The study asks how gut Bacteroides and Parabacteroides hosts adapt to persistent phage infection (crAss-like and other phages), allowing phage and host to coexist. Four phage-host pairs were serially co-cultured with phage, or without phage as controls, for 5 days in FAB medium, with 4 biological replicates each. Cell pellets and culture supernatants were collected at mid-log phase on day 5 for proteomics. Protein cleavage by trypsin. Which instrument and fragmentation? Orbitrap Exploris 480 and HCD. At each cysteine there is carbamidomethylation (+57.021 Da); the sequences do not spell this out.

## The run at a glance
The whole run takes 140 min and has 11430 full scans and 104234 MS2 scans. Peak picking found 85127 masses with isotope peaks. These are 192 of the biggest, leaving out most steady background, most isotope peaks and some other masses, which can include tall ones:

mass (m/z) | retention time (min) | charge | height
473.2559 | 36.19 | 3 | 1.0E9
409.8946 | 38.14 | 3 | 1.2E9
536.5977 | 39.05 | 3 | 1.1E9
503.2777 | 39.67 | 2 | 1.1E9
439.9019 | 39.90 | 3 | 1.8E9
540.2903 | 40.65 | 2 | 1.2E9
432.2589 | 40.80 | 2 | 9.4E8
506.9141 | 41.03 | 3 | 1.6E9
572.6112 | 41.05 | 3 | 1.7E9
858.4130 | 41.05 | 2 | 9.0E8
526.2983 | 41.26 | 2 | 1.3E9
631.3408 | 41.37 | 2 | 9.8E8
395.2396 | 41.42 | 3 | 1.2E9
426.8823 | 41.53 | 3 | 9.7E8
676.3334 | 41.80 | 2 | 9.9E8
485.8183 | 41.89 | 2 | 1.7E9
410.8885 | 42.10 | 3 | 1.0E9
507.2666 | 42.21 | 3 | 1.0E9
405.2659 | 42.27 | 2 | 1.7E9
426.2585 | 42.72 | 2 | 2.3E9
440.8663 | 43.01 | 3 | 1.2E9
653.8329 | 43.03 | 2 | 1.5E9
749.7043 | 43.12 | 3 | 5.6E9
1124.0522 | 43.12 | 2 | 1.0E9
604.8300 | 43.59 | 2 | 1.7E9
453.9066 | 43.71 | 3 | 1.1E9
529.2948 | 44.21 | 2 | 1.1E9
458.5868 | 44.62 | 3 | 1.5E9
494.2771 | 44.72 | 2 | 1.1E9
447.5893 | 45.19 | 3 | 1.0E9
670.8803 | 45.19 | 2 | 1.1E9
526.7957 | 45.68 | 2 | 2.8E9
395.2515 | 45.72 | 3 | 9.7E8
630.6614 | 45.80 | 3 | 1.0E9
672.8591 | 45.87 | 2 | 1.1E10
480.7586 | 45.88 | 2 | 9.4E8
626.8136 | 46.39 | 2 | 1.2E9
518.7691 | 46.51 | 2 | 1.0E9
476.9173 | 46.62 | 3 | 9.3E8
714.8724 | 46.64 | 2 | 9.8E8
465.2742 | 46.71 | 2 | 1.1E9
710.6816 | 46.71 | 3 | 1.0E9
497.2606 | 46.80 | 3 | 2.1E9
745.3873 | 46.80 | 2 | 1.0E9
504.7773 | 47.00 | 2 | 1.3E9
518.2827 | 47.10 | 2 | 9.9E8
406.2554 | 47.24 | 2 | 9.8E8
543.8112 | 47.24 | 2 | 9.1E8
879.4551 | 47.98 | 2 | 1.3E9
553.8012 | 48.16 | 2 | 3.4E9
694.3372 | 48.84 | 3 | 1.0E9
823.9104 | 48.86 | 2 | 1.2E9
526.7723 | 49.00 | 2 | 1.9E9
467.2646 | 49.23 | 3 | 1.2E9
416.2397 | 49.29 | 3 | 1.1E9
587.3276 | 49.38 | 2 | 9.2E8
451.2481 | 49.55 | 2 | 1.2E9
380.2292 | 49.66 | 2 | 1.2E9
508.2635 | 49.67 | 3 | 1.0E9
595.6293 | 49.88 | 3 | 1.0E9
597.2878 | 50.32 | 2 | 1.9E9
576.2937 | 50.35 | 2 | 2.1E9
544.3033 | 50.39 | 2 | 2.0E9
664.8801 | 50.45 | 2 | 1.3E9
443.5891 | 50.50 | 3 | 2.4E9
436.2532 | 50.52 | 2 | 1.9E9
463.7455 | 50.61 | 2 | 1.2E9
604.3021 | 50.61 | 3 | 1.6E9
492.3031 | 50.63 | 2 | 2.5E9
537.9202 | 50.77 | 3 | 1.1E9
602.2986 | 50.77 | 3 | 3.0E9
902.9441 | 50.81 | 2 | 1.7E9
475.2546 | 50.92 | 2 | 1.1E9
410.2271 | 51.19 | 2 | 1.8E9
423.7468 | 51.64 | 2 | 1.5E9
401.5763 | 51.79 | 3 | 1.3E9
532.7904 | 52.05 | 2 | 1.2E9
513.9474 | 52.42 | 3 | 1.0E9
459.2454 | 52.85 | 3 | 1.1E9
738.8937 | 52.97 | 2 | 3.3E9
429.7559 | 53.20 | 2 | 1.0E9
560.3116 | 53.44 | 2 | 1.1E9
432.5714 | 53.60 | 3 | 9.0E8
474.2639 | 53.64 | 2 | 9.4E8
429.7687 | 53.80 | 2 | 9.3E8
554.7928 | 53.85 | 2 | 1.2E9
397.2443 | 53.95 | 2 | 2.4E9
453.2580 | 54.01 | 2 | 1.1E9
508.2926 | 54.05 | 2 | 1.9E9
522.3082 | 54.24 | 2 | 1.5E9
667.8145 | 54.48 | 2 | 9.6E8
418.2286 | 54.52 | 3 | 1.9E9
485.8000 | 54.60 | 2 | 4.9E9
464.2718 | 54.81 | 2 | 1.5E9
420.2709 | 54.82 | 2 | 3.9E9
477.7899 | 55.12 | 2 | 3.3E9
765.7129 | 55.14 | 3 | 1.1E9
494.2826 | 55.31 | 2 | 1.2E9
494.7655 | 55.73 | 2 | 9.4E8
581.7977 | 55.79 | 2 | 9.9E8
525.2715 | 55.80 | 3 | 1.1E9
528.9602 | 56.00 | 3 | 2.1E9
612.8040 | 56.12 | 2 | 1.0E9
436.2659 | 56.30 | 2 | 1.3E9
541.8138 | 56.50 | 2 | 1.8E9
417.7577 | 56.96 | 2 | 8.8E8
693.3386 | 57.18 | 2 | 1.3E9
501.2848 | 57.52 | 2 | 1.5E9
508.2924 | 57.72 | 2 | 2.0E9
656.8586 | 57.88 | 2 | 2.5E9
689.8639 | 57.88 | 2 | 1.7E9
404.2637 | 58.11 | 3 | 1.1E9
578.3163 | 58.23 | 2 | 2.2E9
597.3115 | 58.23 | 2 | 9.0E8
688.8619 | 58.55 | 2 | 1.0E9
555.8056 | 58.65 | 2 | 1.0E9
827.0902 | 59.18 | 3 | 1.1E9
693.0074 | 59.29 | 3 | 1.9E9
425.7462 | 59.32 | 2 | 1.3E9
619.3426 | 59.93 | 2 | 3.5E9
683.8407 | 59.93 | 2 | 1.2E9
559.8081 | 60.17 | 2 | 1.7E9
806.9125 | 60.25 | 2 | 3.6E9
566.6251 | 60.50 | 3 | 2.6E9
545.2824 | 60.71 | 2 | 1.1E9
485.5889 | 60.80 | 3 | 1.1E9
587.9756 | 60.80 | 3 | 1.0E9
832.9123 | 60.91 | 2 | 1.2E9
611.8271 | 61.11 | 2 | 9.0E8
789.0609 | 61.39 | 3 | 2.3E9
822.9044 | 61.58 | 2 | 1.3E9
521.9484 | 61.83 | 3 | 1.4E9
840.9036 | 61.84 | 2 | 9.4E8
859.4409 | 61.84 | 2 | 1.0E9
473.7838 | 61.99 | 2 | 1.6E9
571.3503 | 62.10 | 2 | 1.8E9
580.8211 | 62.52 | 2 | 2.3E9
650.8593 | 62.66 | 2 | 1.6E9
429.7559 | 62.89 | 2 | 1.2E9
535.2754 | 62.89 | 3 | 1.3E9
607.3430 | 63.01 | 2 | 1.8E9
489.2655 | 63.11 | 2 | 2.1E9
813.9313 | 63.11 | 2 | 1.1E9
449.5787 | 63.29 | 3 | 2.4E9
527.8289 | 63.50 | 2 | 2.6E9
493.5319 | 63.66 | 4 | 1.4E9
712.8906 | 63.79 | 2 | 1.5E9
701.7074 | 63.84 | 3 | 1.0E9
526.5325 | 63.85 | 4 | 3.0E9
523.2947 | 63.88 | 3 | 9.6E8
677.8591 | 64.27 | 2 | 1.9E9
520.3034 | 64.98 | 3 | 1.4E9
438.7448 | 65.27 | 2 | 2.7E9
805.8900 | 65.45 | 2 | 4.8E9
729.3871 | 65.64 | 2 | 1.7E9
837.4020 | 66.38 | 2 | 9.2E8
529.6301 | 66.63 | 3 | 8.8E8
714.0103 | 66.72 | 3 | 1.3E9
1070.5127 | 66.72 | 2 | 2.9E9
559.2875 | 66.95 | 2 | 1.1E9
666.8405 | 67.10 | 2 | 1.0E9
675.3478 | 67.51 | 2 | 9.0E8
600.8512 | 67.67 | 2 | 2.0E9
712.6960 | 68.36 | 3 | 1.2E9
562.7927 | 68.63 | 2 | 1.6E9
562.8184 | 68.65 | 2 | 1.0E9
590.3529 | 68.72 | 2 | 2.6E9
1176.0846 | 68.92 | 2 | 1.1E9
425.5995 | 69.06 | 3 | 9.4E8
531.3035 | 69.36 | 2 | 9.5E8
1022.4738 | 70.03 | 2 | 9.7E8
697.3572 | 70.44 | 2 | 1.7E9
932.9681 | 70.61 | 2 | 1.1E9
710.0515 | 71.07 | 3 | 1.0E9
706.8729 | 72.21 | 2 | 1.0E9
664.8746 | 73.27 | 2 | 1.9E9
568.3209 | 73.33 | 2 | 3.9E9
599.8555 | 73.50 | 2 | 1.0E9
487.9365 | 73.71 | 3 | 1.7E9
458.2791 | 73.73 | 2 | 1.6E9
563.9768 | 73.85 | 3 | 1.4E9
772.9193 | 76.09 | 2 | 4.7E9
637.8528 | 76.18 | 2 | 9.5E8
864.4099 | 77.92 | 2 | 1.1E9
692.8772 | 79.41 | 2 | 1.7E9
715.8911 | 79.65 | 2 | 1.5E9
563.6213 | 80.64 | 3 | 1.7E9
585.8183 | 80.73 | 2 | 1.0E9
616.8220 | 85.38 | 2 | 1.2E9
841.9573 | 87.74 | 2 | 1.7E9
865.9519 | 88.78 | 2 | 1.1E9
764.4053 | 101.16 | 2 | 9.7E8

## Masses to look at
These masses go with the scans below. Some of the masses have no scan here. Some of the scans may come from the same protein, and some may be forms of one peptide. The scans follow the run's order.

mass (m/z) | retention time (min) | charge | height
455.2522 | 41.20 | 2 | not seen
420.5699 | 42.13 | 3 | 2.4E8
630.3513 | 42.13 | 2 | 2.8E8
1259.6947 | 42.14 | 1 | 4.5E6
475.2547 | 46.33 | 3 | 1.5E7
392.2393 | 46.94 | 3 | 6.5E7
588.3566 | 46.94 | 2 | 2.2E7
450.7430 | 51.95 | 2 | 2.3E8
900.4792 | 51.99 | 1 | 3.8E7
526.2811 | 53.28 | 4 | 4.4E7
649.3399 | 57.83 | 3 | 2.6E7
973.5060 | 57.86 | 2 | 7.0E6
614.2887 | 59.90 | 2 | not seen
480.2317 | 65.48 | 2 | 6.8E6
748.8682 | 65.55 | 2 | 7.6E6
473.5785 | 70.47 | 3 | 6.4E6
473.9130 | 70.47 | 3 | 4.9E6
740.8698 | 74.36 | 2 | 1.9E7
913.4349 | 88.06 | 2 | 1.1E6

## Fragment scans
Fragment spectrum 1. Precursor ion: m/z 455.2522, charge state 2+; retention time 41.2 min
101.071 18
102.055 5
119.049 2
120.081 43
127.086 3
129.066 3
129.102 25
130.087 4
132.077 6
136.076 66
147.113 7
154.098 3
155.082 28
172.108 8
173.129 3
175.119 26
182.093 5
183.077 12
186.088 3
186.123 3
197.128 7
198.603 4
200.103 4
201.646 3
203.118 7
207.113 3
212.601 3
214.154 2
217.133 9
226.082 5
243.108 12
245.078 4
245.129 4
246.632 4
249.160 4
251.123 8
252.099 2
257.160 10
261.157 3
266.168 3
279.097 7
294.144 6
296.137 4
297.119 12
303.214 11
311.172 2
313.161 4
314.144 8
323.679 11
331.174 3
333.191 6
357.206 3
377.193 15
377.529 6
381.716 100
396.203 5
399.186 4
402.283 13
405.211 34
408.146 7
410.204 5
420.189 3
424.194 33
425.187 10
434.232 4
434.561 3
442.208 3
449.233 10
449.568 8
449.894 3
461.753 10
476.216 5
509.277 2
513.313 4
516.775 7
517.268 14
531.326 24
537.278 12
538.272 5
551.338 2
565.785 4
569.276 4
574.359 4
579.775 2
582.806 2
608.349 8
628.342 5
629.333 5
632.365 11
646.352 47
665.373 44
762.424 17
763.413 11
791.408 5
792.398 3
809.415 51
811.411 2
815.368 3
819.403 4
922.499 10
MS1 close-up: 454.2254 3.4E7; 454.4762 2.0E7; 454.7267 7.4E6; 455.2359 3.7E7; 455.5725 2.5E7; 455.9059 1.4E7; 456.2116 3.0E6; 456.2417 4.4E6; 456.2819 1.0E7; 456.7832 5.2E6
What each peak is: 175.12: y1 | 303.21: y2 | 608.35: y5 | 665.37: y6 | 333.19: y6^2 | 762.42: y7 | 381.72: y7^2 | 245.13: b2 | 217.13: a2 | 120.08: immonium F
Possible identities:
* FPGGFTKR: 99%
From: Polyribonucleotide nucleotidyltransferase (pnp, A0A414L5L5, Bacteroides intestinalis)
Likely also present: QANQIYDEVKR, charge 3, m/z 455.24; its peaks: 200.10: b2 | 314.14: b3 | 402.28: y3 | 442.21: b4 | 531.33: y4 | 646.35: y5 | 809.42: y6 | 922.50: y7

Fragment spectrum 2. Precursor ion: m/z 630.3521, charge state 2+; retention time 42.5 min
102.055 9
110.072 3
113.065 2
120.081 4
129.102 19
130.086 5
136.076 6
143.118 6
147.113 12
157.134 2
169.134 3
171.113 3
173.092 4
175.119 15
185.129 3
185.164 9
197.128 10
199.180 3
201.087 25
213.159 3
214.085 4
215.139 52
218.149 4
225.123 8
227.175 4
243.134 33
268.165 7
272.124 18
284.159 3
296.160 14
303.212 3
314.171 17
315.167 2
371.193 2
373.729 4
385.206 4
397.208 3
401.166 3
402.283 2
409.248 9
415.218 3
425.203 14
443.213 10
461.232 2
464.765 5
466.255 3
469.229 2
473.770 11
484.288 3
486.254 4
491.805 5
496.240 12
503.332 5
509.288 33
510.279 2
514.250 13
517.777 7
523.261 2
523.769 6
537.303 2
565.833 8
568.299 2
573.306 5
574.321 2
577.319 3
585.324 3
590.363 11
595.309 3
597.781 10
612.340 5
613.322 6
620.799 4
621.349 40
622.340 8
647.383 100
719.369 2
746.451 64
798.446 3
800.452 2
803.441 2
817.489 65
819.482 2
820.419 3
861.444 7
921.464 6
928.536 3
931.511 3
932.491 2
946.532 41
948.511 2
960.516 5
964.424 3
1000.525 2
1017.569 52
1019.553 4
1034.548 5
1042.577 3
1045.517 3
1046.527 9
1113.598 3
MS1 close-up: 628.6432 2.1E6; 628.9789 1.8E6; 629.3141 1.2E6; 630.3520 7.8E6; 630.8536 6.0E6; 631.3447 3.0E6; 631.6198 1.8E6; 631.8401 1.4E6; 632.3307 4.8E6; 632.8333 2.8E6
What each peak is: 175.12: y1 | 303.21: y2 | 402.28: y3 | 503.33: y4 | 590.36: y5 | 647.38: y6 | 746.45: y7 | 373.73: y7^2 | 817.49: y8 | 409.25: y8^2 | 946.53: y9 | 473.77: y9^2 | 1017.57: y10 | 509.29: y10^2 | 565.83: y11^2 | 243.13: b2 | 314.17: b3 | 443.21: b4 | 514.25: b5 | 613.32: b6 | 464.77: y9-18^2 | 225.12: b2-18 | 296.16: b3-18 | 425.20: b4-18 | 496.24: b5-18 | 595.31: b6-18 | 102.06: a1 | 215.14: a2 | 415.22: a4 | 486.25: a5 | 585.32: a6 | 621.35: precursor-18^2 | 143.12: int AV-28 | 157.13: int LA-28 | 171.11: int AV | 173.09: int AE-28 | 185.13: int LA | 201.09: int AE | 272.12: int AEA | 315.17: int AVGS | 371.19: int AEAV | 385.21: int LAEA
Possible identities:
* ELAEAVGSTVKR: 99%
From: Polyribonucleotide nucleotidyltransferase (pnp, A0A414L5L5, Bacteroides intestinalis)

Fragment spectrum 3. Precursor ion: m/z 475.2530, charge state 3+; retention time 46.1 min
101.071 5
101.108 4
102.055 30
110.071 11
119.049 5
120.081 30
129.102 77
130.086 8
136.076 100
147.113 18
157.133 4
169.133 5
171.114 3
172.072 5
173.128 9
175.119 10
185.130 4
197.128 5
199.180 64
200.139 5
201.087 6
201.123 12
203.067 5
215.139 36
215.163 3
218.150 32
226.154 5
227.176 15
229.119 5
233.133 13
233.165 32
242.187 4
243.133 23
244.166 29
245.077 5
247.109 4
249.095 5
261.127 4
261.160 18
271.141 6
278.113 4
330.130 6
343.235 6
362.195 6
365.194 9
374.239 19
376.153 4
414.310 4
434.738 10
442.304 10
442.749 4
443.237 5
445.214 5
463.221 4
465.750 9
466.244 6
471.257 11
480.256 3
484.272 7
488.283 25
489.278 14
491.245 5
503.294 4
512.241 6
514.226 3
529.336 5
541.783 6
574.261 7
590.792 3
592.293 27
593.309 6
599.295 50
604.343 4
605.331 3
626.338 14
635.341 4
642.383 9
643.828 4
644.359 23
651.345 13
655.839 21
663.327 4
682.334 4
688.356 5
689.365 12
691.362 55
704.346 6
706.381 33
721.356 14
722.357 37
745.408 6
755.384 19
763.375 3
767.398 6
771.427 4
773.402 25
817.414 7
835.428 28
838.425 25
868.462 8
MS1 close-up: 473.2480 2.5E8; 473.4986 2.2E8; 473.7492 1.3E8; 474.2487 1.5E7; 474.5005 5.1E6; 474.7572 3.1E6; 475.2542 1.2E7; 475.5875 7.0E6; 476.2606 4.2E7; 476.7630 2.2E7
What each peak is: 175.12: y1 | 489.28: y4 | 626.34: y5 | 755.38: y6 | 868.46: y7 | 434.74: y7^2 | 484.27: y8^2 | 541.78: y9^2 | 599.30: y10^2 | 655.84: y11^2 | 227.18: b2 | 590.79: y10-17^2 | 199.18: a2 | 101.11: immonium K | 102.06: immonium E | 110.07: immonium H
Possible identities:
* IIDDVLEHGKER: 85%
* none of these: 15%
From: Polyribonucleotide nucleotidyltransferase (pnp, A0A414L5L5, Bacteroides intestinalis)
Likely also present: KLTVSDEYNGVKA, charge 3, m/z 475.25; its peaks: 218.15: y2 | 242.19: b2 | 343.24: b3 | 374.24: y4 | 442.30: b4 | 488.28: y5 | 529.34: b5 | 644.36: b6 | 651.35: y6 | 773.40: b7

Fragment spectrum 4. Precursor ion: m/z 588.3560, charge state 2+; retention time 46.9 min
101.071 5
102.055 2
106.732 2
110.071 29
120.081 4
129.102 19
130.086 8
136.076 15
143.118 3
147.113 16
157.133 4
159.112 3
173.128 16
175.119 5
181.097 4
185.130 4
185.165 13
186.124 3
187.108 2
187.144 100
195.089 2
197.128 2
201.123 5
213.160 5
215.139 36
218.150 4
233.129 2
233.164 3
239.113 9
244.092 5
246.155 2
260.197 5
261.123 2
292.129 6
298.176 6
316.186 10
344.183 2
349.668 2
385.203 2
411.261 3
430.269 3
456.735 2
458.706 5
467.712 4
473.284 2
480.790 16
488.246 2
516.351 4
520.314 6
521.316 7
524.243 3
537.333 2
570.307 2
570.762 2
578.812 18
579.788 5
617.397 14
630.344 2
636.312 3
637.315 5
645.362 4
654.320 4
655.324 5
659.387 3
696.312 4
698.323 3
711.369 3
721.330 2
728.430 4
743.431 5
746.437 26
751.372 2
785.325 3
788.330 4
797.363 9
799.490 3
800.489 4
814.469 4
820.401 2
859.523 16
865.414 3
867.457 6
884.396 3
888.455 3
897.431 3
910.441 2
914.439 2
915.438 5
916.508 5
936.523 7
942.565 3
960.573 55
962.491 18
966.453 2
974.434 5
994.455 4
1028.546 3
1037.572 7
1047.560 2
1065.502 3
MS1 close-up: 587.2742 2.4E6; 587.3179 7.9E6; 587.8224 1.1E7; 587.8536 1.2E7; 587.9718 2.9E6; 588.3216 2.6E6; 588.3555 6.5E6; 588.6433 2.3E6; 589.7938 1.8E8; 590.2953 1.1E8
What each peak is: 147.11: y1 | 218.15: y2 | 516.35: y5 | 617.40: y6 | 746.44: y7 | 859.52: y8 | 430.27: y8^2 | 960.57: y9 | 480.79: y9^2 | 537.33: y10^2 | 215.14: b2 | 316.19: b3 | 129.10: y1-18 | 130.09: y1-17 | 201.12: y2-17 | 728.43: y7-18 | 942.57: y9-18 | 197.13: b2-18 | 298.18: b3-18 | 411.26: b4-18 | 187.14: a2 | 157.13: int LA-28 | 185.13: int LA | 186.12: int GK | 344.18: int TLE | 102.06: immonium E
Possible identities:
* TITLETGKLAK via the M+1 peak: 95%
From: Polyribonucleotide nucleotidyltransferase (pnp, A0A414L5L5, Bacteroides intestinalis)

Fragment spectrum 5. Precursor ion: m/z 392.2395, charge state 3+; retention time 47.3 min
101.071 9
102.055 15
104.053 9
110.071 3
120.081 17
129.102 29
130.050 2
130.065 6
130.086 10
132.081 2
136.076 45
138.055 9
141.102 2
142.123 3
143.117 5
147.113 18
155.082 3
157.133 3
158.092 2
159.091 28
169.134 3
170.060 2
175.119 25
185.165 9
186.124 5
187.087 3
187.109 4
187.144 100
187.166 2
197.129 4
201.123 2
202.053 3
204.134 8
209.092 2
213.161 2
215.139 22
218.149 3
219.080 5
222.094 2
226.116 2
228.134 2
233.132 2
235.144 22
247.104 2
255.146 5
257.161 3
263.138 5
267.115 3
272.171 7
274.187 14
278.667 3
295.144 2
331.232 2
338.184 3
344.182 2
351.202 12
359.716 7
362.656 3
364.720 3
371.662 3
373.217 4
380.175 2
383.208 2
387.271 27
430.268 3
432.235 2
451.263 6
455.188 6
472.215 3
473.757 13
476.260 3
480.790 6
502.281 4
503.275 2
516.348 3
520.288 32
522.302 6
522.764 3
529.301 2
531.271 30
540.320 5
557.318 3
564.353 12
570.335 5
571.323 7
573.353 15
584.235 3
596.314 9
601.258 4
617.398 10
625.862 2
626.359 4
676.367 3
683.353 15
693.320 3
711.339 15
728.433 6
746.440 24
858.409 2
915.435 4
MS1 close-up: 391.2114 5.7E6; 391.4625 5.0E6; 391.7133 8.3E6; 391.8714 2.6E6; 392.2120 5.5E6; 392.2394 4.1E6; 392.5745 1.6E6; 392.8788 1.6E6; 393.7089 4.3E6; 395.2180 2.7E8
What each peak is: 147.11: y1 | 218.15: y2 | 331.23: y3 | 516.35: y5 | 617.40: y6 | 746.44: y7 | 430.27: y8^2 | 480.79: y9^2 | 215.14: b2 | 129.10: y1-18 | 130.09: y1-17 | 201.12: y2-17 | 728.43: y7-18 | 364.72: y7-18^2 | 197.13: b2-18 | 187.14: a2 | 344.18: int TLE | 102.06: immonium E
Possible identities:
* TITLETGKLAK: 75%
* TITIETGKLAK: 25%
The sequence fits with Ile and with Leu.
From: Polyribonucleotide nucleotidyltransferase (pnp, A0A414L5L5, Bacteroides intestinalis)

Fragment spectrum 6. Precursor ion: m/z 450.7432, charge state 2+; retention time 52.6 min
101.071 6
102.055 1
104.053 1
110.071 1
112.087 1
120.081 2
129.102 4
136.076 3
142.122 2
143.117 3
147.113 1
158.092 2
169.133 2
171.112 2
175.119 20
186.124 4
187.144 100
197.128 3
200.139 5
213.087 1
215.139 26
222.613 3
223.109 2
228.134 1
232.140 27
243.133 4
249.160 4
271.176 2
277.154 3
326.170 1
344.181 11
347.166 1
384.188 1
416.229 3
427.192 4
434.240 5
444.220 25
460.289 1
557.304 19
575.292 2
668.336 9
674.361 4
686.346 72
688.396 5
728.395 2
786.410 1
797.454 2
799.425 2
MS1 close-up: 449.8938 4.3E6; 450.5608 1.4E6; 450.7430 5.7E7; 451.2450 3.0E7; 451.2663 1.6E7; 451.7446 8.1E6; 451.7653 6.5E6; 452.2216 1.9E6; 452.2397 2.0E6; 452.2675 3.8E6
What each peak is: 175.12: y1 | 232.14: y2 | 347.17: y3 | 444.22: y4 | 222.61: y4^2 | 557.30: y5 | 686.35: y6 | 799.43: y7 | 215.14: b2 | 344.18: b3 | 158.09: y1-17 | 427.19: y4-17 | 668.34: y6-18 | 197.13: b2-18 | 326.17: b3-18 | 187.14: a2 | 213.09: int PD | 243.13: int IE | 102.06: immonium E | 112.09: immonium R-17
Possible identities:
* TIELPDGR: 99%
From: Polyribonucleotide nucleotidyltransferase (pnp, A0A414L5L5, Bacteroides intestinalis)

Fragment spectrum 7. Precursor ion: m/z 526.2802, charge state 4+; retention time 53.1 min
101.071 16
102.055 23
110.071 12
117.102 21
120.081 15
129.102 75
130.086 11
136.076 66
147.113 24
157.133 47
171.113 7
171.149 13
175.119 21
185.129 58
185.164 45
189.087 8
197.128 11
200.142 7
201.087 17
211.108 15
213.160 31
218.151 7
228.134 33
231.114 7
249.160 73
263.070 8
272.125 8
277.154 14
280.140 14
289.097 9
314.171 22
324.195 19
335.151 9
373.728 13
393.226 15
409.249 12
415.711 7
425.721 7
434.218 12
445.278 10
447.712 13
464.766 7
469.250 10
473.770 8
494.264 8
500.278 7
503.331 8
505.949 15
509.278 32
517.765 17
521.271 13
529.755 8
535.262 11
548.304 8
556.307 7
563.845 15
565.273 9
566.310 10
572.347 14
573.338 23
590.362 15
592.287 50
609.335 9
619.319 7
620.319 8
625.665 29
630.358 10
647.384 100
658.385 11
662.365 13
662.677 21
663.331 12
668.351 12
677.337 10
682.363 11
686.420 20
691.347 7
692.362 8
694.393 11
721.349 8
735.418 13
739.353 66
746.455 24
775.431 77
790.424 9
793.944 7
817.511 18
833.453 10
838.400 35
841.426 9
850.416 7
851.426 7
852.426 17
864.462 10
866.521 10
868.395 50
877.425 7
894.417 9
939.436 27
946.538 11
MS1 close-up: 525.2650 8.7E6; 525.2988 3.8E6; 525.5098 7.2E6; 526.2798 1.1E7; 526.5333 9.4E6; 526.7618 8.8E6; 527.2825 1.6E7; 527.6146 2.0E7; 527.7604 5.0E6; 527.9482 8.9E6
Compared with scan 2, the neutral mass is about 842.40 Da heavier. The peaks in common include that scan's y4, y5, y6, y7, y7^2, y8^2, y9 and y9^2.
What each peak is: 175.12: y1 | 503.33: y4 | 590.36: y5 | 647.38: y6 | 324.20: y6^2 | 746.46: y7 | 373.73: y7^2 | 409.25: y8^2 | 946.54: y9 | 473.77: y9^2 | 630.36: y12^2 | 694.39: y13^2 | 505.95: y14^3 | 793.94: y15^2 | 625.67: y17^3 | 668.35: y18^3 | 228.13: b2 | 572.35: y5-18 | 573.34: y5-17 | 464.77: y9-18^2 | 500.28: y10-18^2 | 211.11: b2-17 | 200.14: a2 | 272.13: int AEA | 101.07: immonium Q | 102.06: immonium E
Possible identities:
* VQCQAQKELAEAVGSTVKR: 99%
From: Polyribonucleotide nucleotidyltransferase (pnp, A0A414L5L5, Bacteroides intestinalis)
Likely also present: IAEFGTVCR, charge 2, m/z 526.76; its peaks: 185.13: b2 | 314.17: b3 | 335.15: y2 | 434.22: y3 | 535.26: y4 | 592.29: y5 | 739.35: y6 | 868.40: y7 | 939.44: y8

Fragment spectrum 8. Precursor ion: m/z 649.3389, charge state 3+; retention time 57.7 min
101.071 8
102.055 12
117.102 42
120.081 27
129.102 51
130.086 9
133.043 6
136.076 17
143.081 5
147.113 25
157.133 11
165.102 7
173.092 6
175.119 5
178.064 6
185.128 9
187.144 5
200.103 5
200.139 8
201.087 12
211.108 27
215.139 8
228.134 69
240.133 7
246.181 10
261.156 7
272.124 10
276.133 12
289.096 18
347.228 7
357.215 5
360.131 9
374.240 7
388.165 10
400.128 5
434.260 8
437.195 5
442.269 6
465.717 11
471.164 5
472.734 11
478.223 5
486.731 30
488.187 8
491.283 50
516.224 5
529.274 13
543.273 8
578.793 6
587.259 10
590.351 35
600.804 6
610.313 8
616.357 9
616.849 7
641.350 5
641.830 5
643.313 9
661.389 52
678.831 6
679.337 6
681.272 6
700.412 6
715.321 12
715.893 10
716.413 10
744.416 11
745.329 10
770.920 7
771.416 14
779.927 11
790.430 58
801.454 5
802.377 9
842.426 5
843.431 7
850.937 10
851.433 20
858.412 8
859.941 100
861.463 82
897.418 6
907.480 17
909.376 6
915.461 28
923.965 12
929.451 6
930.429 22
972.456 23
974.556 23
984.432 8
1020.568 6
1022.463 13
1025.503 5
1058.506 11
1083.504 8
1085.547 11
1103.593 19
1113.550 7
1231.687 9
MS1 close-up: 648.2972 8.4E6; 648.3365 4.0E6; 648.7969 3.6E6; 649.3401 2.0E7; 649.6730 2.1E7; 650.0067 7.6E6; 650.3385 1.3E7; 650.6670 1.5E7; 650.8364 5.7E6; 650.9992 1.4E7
Compared with scan 7, this peptide measures about 156.10 Da lighter. Shared peaks include scan 7's b2. Shifted by that mass: scan 7's y4 to 347.23 (y3 here), y5 to 434.26 (y4 here), y6 to 491.28 (y5 here), y7 to 590.35 (y6 here), y9 to 790.43 (y8 here).
What each peak is: 147.11: y1 | 246.18: y2 | 347.23: y3 | 434.26: y4 | 491.28: y5 | 590.35: y6 | 661.39: y7 | 790.43: y8 | 861.46: y9 | 974.56: y10 | 1103.59: y11 | 1231.69: y12 | 715.89: y14^2 | 779.93: y15^2 | 859.94: y16^2 | 923.97: y17^2 | 228.13: b2 | 388.17: b3 | 516.22: b4 | 587.26: b5 | 715.32: b6 | 972.46: b8 | 486.73: b8^2 | 1085.55: b9 | 543.27: b9^2 | 578.79: b10^2 | 643.31: b11^2 | 678.83: b12^2 | 129.10: y1-18 | 130.09: y1-17 | 770.92: y15-18^2 | 771.42: y15-17^2 | 850.94: y16-18^2 | 851.43: y16-17^2 | 915.46: y17-17^2 | 211.11: b2-17 | 478.22: b8-17^2 | 200.14: a2 | 157.13: int LA-28 | 173.09: int AE-28 | 185.13: int LA | 200.10: int QA | 201.09: int AE | 272.12: int AEA | 289.10: int QC | 360.13: int CQA | 442.27: int KELA | 101.07: immonium Q | 102.06: immonium E | 133.04: immonium C(cam) | 679.34: b12^2 isotope
Possible identities:
* VQCQAQKELAEAVGSTVK: 99%
From: Polyribonucleotide nucleotidyltransferase (pnp, A0A414L5L5, Bacteroides intestinalis)

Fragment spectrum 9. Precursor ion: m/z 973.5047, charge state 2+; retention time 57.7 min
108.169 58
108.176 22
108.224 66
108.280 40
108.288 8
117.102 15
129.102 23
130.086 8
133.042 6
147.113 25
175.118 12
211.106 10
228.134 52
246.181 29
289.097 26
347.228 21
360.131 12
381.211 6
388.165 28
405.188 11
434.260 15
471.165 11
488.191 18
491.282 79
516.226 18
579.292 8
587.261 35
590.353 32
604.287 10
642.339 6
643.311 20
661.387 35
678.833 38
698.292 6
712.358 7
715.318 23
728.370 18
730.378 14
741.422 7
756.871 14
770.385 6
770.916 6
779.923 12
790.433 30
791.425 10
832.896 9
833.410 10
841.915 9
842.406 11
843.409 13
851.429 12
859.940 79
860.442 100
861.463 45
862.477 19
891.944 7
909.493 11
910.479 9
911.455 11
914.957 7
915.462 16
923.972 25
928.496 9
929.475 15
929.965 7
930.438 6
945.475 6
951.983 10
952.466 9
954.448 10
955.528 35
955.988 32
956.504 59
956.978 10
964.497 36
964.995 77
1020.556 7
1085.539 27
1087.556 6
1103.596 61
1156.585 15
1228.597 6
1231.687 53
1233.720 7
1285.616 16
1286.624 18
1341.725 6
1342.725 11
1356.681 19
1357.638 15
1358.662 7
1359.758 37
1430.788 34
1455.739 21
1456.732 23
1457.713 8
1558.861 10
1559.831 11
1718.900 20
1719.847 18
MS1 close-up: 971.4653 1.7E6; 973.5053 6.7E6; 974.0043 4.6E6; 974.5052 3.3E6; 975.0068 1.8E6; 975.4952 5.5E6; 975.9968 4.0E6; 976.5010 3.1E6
The same neutral mass as scan 8, in a different charge state and at about the same time. Shared peaks include scan 8's y7, y8, y9, y11, y12, y15^2, y16^2 and y17^2.
What each peak is: 147.11: y1 | 246.18: y2 | 347.23: y3 | 434.26: y4 | 491.28: y5 | 590.35: y6 | 661.39: y7 | 790.43: y8 | 861.46: y9 | 1103.60: y11 | 1231.69: y12 | 1359.76: y13 | 1430.79: y14 | 1558.86: y15 | 779.92: y15^2 | 1718.90: y16 | 859.94: y16^2 | 923.97: y17^2 | 228.13: b2 | 388.17: b3 | 516.23: b4 | 587.26: b5 | 715.32: b6 | 843.41: b7 | 1085.54: b9 | 1156.59: b10 | 1285.62: b11 | 643.31: b11^2 | 1356.68: b12 | 678.83: b12^2 | 1455.74: b13 | 728.37: b13^2 | 756.87: b14^2 | 129.10: y1-18 | 130.09: y1-17 | 1341.73: y13-18 | 1342.73: y13-17 | 770.92: y15-18^2 | 851.43: y16-17^2 | 914.96: y17-18^2 | 915.46: y17-17^2 | 211.11: b2-17 | 698.29: b6-17 | 954.45: b8-18 | 841.92: b16-18^2 | 842.41: b16-17^2 | 891.94: b17-17^2 | 964.50: precursor-18^2 | 965.00: precursor-17^2 | 289.10: int QC | 360.13: int CQA | 488.19: int QCQA | 133.04: immonium C(cam) | 860.44: y16^2 isotope | 1286.62: b11 isotope | 1456.73: b13 isotope
Possible identities:
* VQCQAQKELAEAVGSTVK: 99%
From: Polyribonucleotide nucleotidyltransferase (pnp, A0A414L5L5, Bacteroides intestinalis)

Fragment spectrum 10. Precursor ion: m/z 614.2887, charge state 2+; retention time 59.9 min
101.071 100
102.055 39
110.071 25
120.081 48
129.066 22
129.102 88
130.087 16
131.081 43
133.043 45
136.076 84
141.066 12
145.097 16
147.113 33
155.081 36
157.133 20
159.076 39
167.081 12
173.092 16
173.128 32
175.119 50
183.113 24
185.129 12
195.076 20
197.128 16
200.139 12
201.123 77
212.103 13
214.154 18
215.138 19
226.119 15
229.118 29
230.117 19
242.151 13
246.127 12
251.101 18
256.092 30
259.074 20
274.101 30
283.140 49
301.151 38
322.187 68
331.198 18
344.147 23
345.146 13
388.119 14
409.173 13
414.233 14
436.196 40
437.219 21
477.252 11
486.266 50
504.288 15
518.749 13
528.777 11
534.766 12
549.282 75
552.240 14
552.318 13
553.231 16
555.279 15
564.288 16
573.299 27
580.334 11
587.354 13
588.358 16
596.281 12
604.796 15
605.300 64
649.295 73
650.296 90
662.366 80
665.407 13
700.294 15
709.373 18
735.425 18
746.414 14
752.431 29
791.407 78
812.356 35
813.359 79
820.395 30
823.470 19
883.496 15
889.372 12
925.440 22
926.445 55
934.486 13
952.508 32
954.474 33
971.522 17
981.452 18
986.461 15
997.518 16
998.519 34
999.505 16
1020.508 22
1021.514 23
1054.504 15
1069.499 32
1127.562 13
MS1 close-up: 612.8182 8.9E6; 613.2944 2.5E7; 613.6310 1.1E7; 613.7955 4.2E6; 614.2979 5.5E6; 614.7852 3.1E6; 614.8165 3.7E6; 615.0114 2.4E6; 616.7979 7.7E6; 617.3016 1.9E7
What each peak is: 175.12: y1 | 436.20: y3 | 549.28: y4 | 662.37: y5 | 791.41: y6 | 954.47: y7 | 1069.50: y8 | 159.08: b2 | 274.10: b3 | 141.07: b2-18 | 256.09: b3-18 | 131.08: a2 | 102.06: immonium E | 133.04: immonium C(cam) | 136.08: immonium Y
Possible identities:
* ASDYEILTCR: 99%
From: Polyribonucleotide nucleotidyltransferase (pnp, A0A414L5L5, Bacteroides intestinalis)

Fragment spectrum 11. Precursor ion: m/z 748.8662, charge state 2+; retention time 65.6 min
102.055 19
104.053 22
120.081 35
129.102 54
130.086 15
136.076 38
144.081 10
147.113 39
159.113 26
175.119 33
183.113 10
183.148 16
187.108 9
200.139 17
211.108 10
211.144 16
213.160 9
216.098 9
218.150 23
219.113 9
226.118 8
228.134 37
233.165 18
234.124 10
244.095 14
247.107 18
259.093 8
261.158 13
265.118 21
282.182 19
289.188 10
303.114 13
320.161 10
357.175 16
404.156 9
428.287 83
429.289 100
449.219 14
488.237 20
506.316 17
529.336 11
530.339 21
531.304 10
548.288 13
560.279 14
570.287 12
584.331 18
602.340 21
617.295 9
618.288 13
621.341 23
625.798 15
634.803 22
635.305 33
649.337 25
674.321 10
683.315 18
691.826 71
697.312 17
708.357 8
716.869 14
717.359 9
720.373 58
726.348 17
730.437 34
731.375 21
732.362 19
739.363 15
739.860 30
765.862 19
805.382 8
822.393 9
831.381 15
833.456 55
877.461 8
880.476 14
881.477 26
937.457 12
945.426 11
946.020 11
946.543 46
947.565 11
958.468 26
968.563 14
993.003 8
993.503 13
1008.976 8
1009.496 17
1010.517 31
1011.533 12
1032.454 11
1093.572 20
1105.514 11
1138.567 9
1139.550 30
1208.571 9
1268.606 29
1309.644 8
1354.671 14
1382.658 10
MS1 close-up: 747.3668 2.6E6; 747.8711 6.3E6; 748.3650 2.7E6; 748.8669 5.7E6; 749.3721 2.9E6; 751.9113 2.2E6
What each peak is: 147.11: y1 | 218.15: y2 | 289.19: y3 | 449.22: y4 | 548.29: y5 | 649.34: y6 | 720.37: y7 | 833.46: y8 | 946.54: y9 | 1093.57: y10 | 303.11: b3 | 404.16: b4 | 129.10: y1-18 | 130.09: y1-17 | 200.14: y2-18 | 831.38: b8-17 | 716.87: precursor-64^2 | 739.86: precursor-18^2 | 104.05: immonium M
Possible identities:
* MGNTM(+15.99)LLATVCAAK: 99%
From: Polyribonucleotide nucleotidyltransferase (pnp, A0A414L5L5, Bacteroides intestinalis)

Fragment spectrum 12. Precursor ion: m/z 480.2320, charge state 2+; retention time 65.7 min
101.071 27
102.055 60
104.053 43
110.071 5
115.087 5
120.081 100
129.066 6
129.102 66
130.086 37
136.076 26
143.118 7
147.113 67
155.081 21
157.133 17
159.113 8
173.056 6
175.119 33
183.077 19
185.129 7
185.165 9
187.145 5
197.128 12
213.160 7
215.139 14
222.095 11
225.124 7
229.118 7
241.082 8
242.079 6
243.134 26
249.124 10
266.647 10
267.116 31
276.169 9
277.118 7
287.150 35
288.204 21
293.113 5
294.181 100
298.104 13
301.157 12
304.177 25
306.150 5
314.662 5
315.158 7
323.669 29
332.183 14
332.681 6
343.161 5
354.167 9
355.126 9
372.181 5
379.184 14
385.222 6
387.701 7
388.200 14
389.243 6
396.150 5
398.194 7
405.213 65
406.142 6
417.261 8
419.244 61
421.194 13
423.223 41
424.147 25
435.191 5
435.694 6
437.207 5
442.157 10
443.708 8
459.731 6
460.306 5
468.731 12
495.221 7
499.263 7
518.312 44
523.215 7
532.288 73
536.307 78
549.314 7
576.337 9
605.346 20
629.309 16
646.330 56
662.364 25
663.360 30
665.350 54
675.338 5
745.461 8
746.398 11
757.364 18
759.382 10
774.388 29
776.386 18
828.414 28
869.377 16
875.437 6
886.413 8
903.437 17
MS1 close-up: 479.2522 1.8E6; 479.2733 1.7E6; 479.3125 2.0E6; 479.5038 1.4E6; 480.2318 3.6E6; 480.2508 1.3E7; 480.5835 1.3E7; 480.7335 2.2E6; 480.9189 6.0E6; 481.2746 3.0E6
What each peak is: 175.12: y1 | 288.20: y2 | 419.24: y3 | 518.31: y4 | 605.35: y5 | 662.36: y6 | 183.08: b2 | 298.10: b3 | 355.13: b4 | 442.16: b5 | 759.38: y7-18 | 424.15: b5-18 | 523.22: b6-18 | 155.08: a2 | 101.07: immonium Q | 104.05: immonium M
Possible identities:
* (-17.03)-QADGSVMLR: 90%
From: Polyribonucleotide nucleotidyltransferase (pnp, A0A414L5L5, Bacteroides intestinalis)
Likely also present: FRLDNQEIEFK, charge 3, m/z 480.25; its peaks: 147.11: y1 | 294.18: y2 | 304.18: b2 | 417.26: b3 | 423.22: y3 | 532.29: b4 | 536.31: y4 | 646.33: b5 | 665.35: y5 | 774.39: b6 | 903.44: b7

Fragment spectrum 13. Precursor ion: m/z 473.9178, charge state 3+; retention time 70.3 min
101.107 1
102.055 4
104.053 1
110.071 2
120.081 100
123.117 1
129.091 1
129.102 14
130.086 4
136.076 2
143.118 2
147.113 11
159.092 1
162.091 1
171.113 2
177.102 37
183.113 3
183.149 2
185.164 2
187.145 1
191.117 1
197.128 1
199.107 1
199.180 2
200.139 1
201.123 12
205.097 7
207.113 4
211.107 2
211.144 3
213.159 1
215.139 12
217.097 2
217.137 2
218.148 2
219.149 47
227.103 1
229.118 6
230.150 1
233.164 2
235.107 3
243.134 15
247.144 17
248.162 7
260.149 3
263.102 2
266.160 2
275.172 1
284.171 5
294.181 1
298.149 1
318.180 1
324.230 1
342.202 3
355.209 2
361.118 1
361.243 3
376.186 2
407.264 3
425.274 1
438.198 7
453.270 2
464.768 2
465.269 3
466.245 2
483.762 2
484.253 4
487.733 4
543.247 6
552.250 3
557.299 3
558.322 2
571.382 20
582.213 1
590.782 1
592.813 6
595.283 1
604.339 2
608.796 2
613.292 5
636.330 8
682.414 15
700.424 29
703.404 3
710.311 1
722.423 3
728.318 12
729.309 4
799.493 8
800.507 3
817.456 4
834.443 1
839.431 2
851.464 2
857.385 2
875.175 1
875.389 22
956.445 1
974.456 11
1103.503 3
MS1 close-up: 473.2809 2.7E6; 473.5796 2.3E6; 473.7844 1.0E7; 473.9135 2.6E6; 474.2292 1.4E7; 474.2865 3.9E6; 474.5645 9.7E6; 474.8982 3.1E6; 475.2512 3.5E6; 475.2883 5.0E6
What each peak is: 147.11: y1 | 248.16: y2 | 483.76: y9^2 | 557.30: y10^2 | 592.81: y11^2 | 636.33: y12^2 | 235.11: b2 | 129.10: y1-18 | 130.09: y1-17 | 230.15: y2-18 | 217.10: b2-18 | 207.11: a2 | 101.11: immonium K | 120.08: immonium F
Possible identities:
* FSAFGRFPGGFTK via the M+1 peak: 75%
* none of these: 25%
From: Polyribonucleotide nucleotidyltransferase (pnp, A0A414L5L5, Bacteroides intestinalis), if the peptide is right

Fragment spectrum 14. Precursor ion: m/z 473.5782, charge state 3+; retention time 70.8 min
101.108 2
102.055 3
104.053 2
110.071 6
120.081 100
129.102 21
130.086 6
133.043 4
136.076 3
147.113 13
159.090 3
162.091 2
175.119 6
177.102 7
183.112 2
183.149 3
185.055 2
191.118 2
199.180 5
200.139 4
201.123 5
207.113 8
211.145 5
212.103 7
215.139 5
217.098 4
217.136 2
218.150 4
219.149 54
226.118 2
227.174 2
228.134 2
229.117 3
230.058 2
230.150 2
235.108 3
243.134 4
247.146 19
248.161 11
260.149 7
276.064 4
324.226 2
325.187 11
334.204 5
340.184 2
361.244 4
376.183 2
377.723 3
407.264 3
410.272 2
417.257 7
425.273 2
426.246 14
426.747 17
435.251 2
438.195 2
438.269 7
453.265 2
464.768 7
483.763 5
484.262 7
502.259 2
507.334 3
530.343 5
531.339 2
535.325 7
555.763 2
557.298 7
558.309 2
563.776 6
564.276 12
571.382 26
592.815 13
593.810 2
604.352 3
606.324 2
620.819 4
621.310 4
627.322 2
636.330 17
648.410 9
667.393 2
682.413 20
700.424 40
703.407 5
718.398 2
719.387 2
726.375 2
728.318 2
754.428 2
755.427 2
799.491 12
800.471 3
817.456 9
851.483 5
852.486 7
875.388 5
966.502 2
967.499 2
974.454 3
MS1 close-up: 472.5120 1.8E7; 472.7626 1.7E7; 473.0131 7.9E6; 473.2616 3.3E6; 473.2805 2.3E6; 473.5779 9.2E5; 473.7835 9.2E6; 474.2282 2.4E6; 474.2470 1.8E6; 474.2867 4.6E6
What each peak is: 147.11: y1 | 248.16: y2 | 606.32: y6 | 483.76: y9^2 | 557.30: y10^2 | 592.82: y11^2 | 636.33: y12^2 | 235.11: b2 | 129.10: y1-18 | 130.09: y1-17 | 230.15: y2-18 | 627.32: y12-18^2 | 217.10: b2-18 | 207.11: a2 | 212.10: int PGG | 101.11: immonium K | 120.08: immonium F
Possible identities:
* FSAFGRFPGGFTK: 99%
From: Polyribonucleotide nucleotidyltransferase (pnp, A0A414L5L5, Bacteroides intestinalis)
Likely also present: IPNLPIICDPSHIGGKR, charge 4, m/z 472.51; its peaks: 175.12: y1 | 211.15: b2 | 325.19: b3 | 417.26: y4 | 438.27: b4 | 530.34: y5 | 535.33: b5 | 648.41: b6 | 754.43: y7 | 851.48: y8

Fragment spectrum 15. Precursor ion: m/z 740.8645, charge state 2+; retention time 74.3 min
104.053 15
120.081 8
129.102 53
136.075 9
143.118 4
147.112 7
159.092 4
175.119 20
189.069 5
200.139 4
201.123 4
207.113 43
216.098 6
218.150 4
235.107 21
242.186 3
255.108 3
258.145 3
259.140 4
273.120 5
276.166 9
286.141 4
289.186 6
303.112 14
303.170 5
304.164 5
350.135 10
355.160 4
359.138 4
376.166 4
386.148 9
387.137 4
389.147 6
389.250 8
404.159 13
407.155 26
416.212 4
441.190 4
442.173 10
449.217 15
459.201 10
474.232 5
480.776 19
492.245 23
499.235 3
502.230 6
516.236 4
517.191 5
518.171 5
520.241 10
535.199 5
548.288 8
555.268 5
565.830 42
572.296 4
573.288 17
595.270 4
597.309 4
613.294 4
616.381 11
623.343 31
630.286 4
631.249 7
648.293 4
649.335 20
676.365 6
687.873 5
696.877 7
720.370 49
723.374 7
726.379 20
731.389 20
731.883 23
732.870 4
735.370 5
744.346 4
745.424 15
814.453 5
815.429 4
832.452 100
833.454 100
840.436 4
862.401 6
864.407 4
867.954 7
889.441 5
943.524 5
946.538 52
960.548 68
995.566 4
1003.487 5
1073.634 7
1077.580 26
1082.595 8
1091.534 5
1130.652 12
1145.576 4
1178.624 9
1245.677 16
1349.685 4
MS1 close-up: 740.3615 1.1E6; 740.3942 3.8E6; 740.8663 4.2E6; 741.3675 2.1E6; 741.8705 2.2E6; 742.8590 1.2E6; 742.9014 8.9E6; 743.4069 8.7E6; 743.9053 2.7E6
Compared with scan 11, the neutral mass is about 16.00 Da lighter. Recurring here: scan 11's y2, y3, y4, y5, y6, y7, y8 and y9. Moved by the same mass: scan 11's y10 to 1077.58.
What each peak is: 147.11: y1 | 218.15: y2 | 289.19: y3 | 449.22: y4 | 548.29: y5 | 649.34: y6 | 720.37: y7 | 833.45: y8 | 946.54: y9 | 1077.58: y10 | 1178.62: y11 | 1349.69: y13 | 189.07: b2 | 303.11: b3 | 404.16: b4 | 535.20: b5 | 129.10: y1-18 | 200.14: y2-18 | 201.12: y2-17 | 386.15: b4-18 | 387.14: b4-17 | 517.19: b5-18 | 518.17: b5-17 | 744.35: b7-17 | 376.17: a4 | 255.11: int GNT-18 | 273.12: int GNT | 104.05: immonium M
Possible identities:
* MGNTMLLATVCAAK: 90%
From: Polyribonucleotide nucleotidyltransferase (pnp, A0A414L5L5, Bacteroides intestinalis)

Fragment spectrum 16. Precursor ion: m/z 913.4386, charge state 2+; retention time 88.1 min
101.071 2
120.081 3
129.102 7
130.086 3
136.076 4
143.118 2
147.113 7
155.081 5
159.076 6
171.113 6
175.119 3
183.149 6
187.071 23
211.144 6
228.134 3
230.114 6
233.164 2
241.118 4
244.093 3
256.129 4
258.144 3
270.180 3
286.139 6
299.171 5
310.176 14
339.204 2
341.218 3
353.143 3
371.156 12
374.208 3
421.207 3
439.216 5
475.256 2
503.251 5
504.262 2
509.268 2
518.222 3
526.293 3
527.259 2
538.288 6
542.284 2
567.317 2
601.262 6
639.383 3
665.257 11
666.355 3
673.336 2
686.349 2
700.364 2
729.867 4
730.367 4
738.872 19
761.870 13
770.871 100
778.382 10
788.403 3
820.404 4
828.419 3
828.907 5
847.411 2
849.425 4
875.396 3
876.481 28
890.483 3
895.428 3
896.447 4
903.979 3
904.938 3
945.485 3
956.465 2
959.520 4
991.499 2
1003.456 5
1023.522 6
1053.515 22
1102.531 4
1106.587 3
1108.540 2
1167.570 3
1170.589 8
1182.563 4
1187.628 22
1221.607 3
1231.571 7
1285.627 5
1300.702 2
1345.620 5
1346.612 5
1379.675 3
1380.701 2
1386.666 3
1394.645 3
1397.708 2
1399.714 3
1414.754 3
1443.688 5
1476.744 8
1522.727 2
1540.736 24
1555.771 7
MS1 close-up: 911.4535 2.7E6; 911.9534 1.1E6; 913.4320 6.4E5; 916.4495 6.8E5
What each peak is: 147.11: y1 | 310.18: y2 | 439.22: y3 | 538.29: y4 | 666.36: y5 | 876.48: y7 | 1023.52: y8 | 1170.59: y9 | 1285.63: y10 | 1386.67: y11 | 1443.69: y12 | 1540.74: y13 | 770.87: y13^2 | 820.40: y14^2 | 187.07: b2 | 286.14: b3 | 129.10: y1-18 | 130.09: y1-17 | 421.21: y3-18 | 959.52: y8-64 | 503.25: y8-18^2 | 1106.59: y9-64 | 1476.74: y13-64 | 1522.73: y13-18 | 738.87: y13-64^2 | 761.87: y13-18^2 | 788.40: y14-64^2 | 847.41: y15-17^2 | 159.08: a2 | 258.14: a3 | 904.94: precursor-17^2 | 143.12: int AV-28 | 155.08: int PG | 171.11: int AV | 183.15: int PL-28 | 211.14: int PL | 228.13: int QV | 256.13: int PGT | 339.20: int PLQ | 341.22: int LQV | 371.16: int PGTD | 518.22: int PGTDF | 567.32: int PLQVE | 665.26: int PGTDFM(+15.99) | 101.07: immonium Q | 120.08: immonium F | 136.08: immonium Y
Possible identities:
* DAVPGTDFM(+15.99)PLQVEYK: 99%
From: Polyribonucleotide nucleotidyltransferase (pnp, A0A414L5L5, Bacteroides intestinalis)

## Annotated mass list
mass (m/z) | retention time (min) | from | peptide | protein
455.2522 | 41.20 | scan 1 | FPGGFTKR | pnp
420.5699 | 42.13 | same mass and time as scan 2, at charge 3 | ELAEAVGSTVKR | pnp
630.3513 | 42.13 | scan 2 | ELAEAVGSTVKR | pnp
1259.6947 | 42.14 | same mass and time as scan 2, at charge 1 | ELAEAVGSTVKR | pnp
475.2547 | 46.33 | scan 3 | IIDDVLEHGKER | pnp
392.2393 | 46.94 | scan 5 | TITLETGKLAK (I or L uncertain) | pnp
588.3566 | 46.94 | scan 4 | TITLETGKLAK via the M+1 peak | pnp
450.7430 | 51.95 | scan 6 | TIELPDGR | pnp
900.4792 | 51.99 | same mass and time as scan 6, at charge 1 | TIELPDGR | pnp
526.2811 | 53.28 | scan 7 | VQCQAQKELAEAVGSTVKR | pnp
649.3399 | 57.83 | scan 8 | VQCQAQKELAEAVGSTVK | pnp
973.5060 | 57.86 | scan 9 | VQCQAQKELAEAVGSTVK | pnp
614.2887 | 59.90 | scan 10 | ASDYEILTCR | pnp
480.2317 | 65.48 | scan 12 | (-17.03)-QADGSVMLR | pnp
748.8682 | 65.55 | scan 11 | MGNTM(+15.99)LLATVCAAK | pnp
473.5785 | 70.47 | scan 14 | FSAFGRFPGGFTK | pnp
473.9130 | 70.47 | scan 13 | FSAFGRFPGGFTK via the M+1 peak (uncertain) | pnp, if the peptide is right
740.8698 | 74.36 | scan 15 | MGNTMLLATVCAAK | pnp
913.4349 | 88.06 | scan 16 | DAVPGTDFM(+15.99)PLQVEYK | pnp

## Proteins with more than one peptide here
- Scans 1, 2, 3, 4, 5, 6, 7, 8, 9, 10, 11, 12, 14, 15 and 16: 12 peptides of Polyribonucleotide nucleotidyltransferase (pnp, A0A414L5L5, Bacteroides intestinalis). These scans cover residues 8-65, 68-81, 85-94, 215-233 and 368-379 of its 714 residues. Scan 13 may belong here too.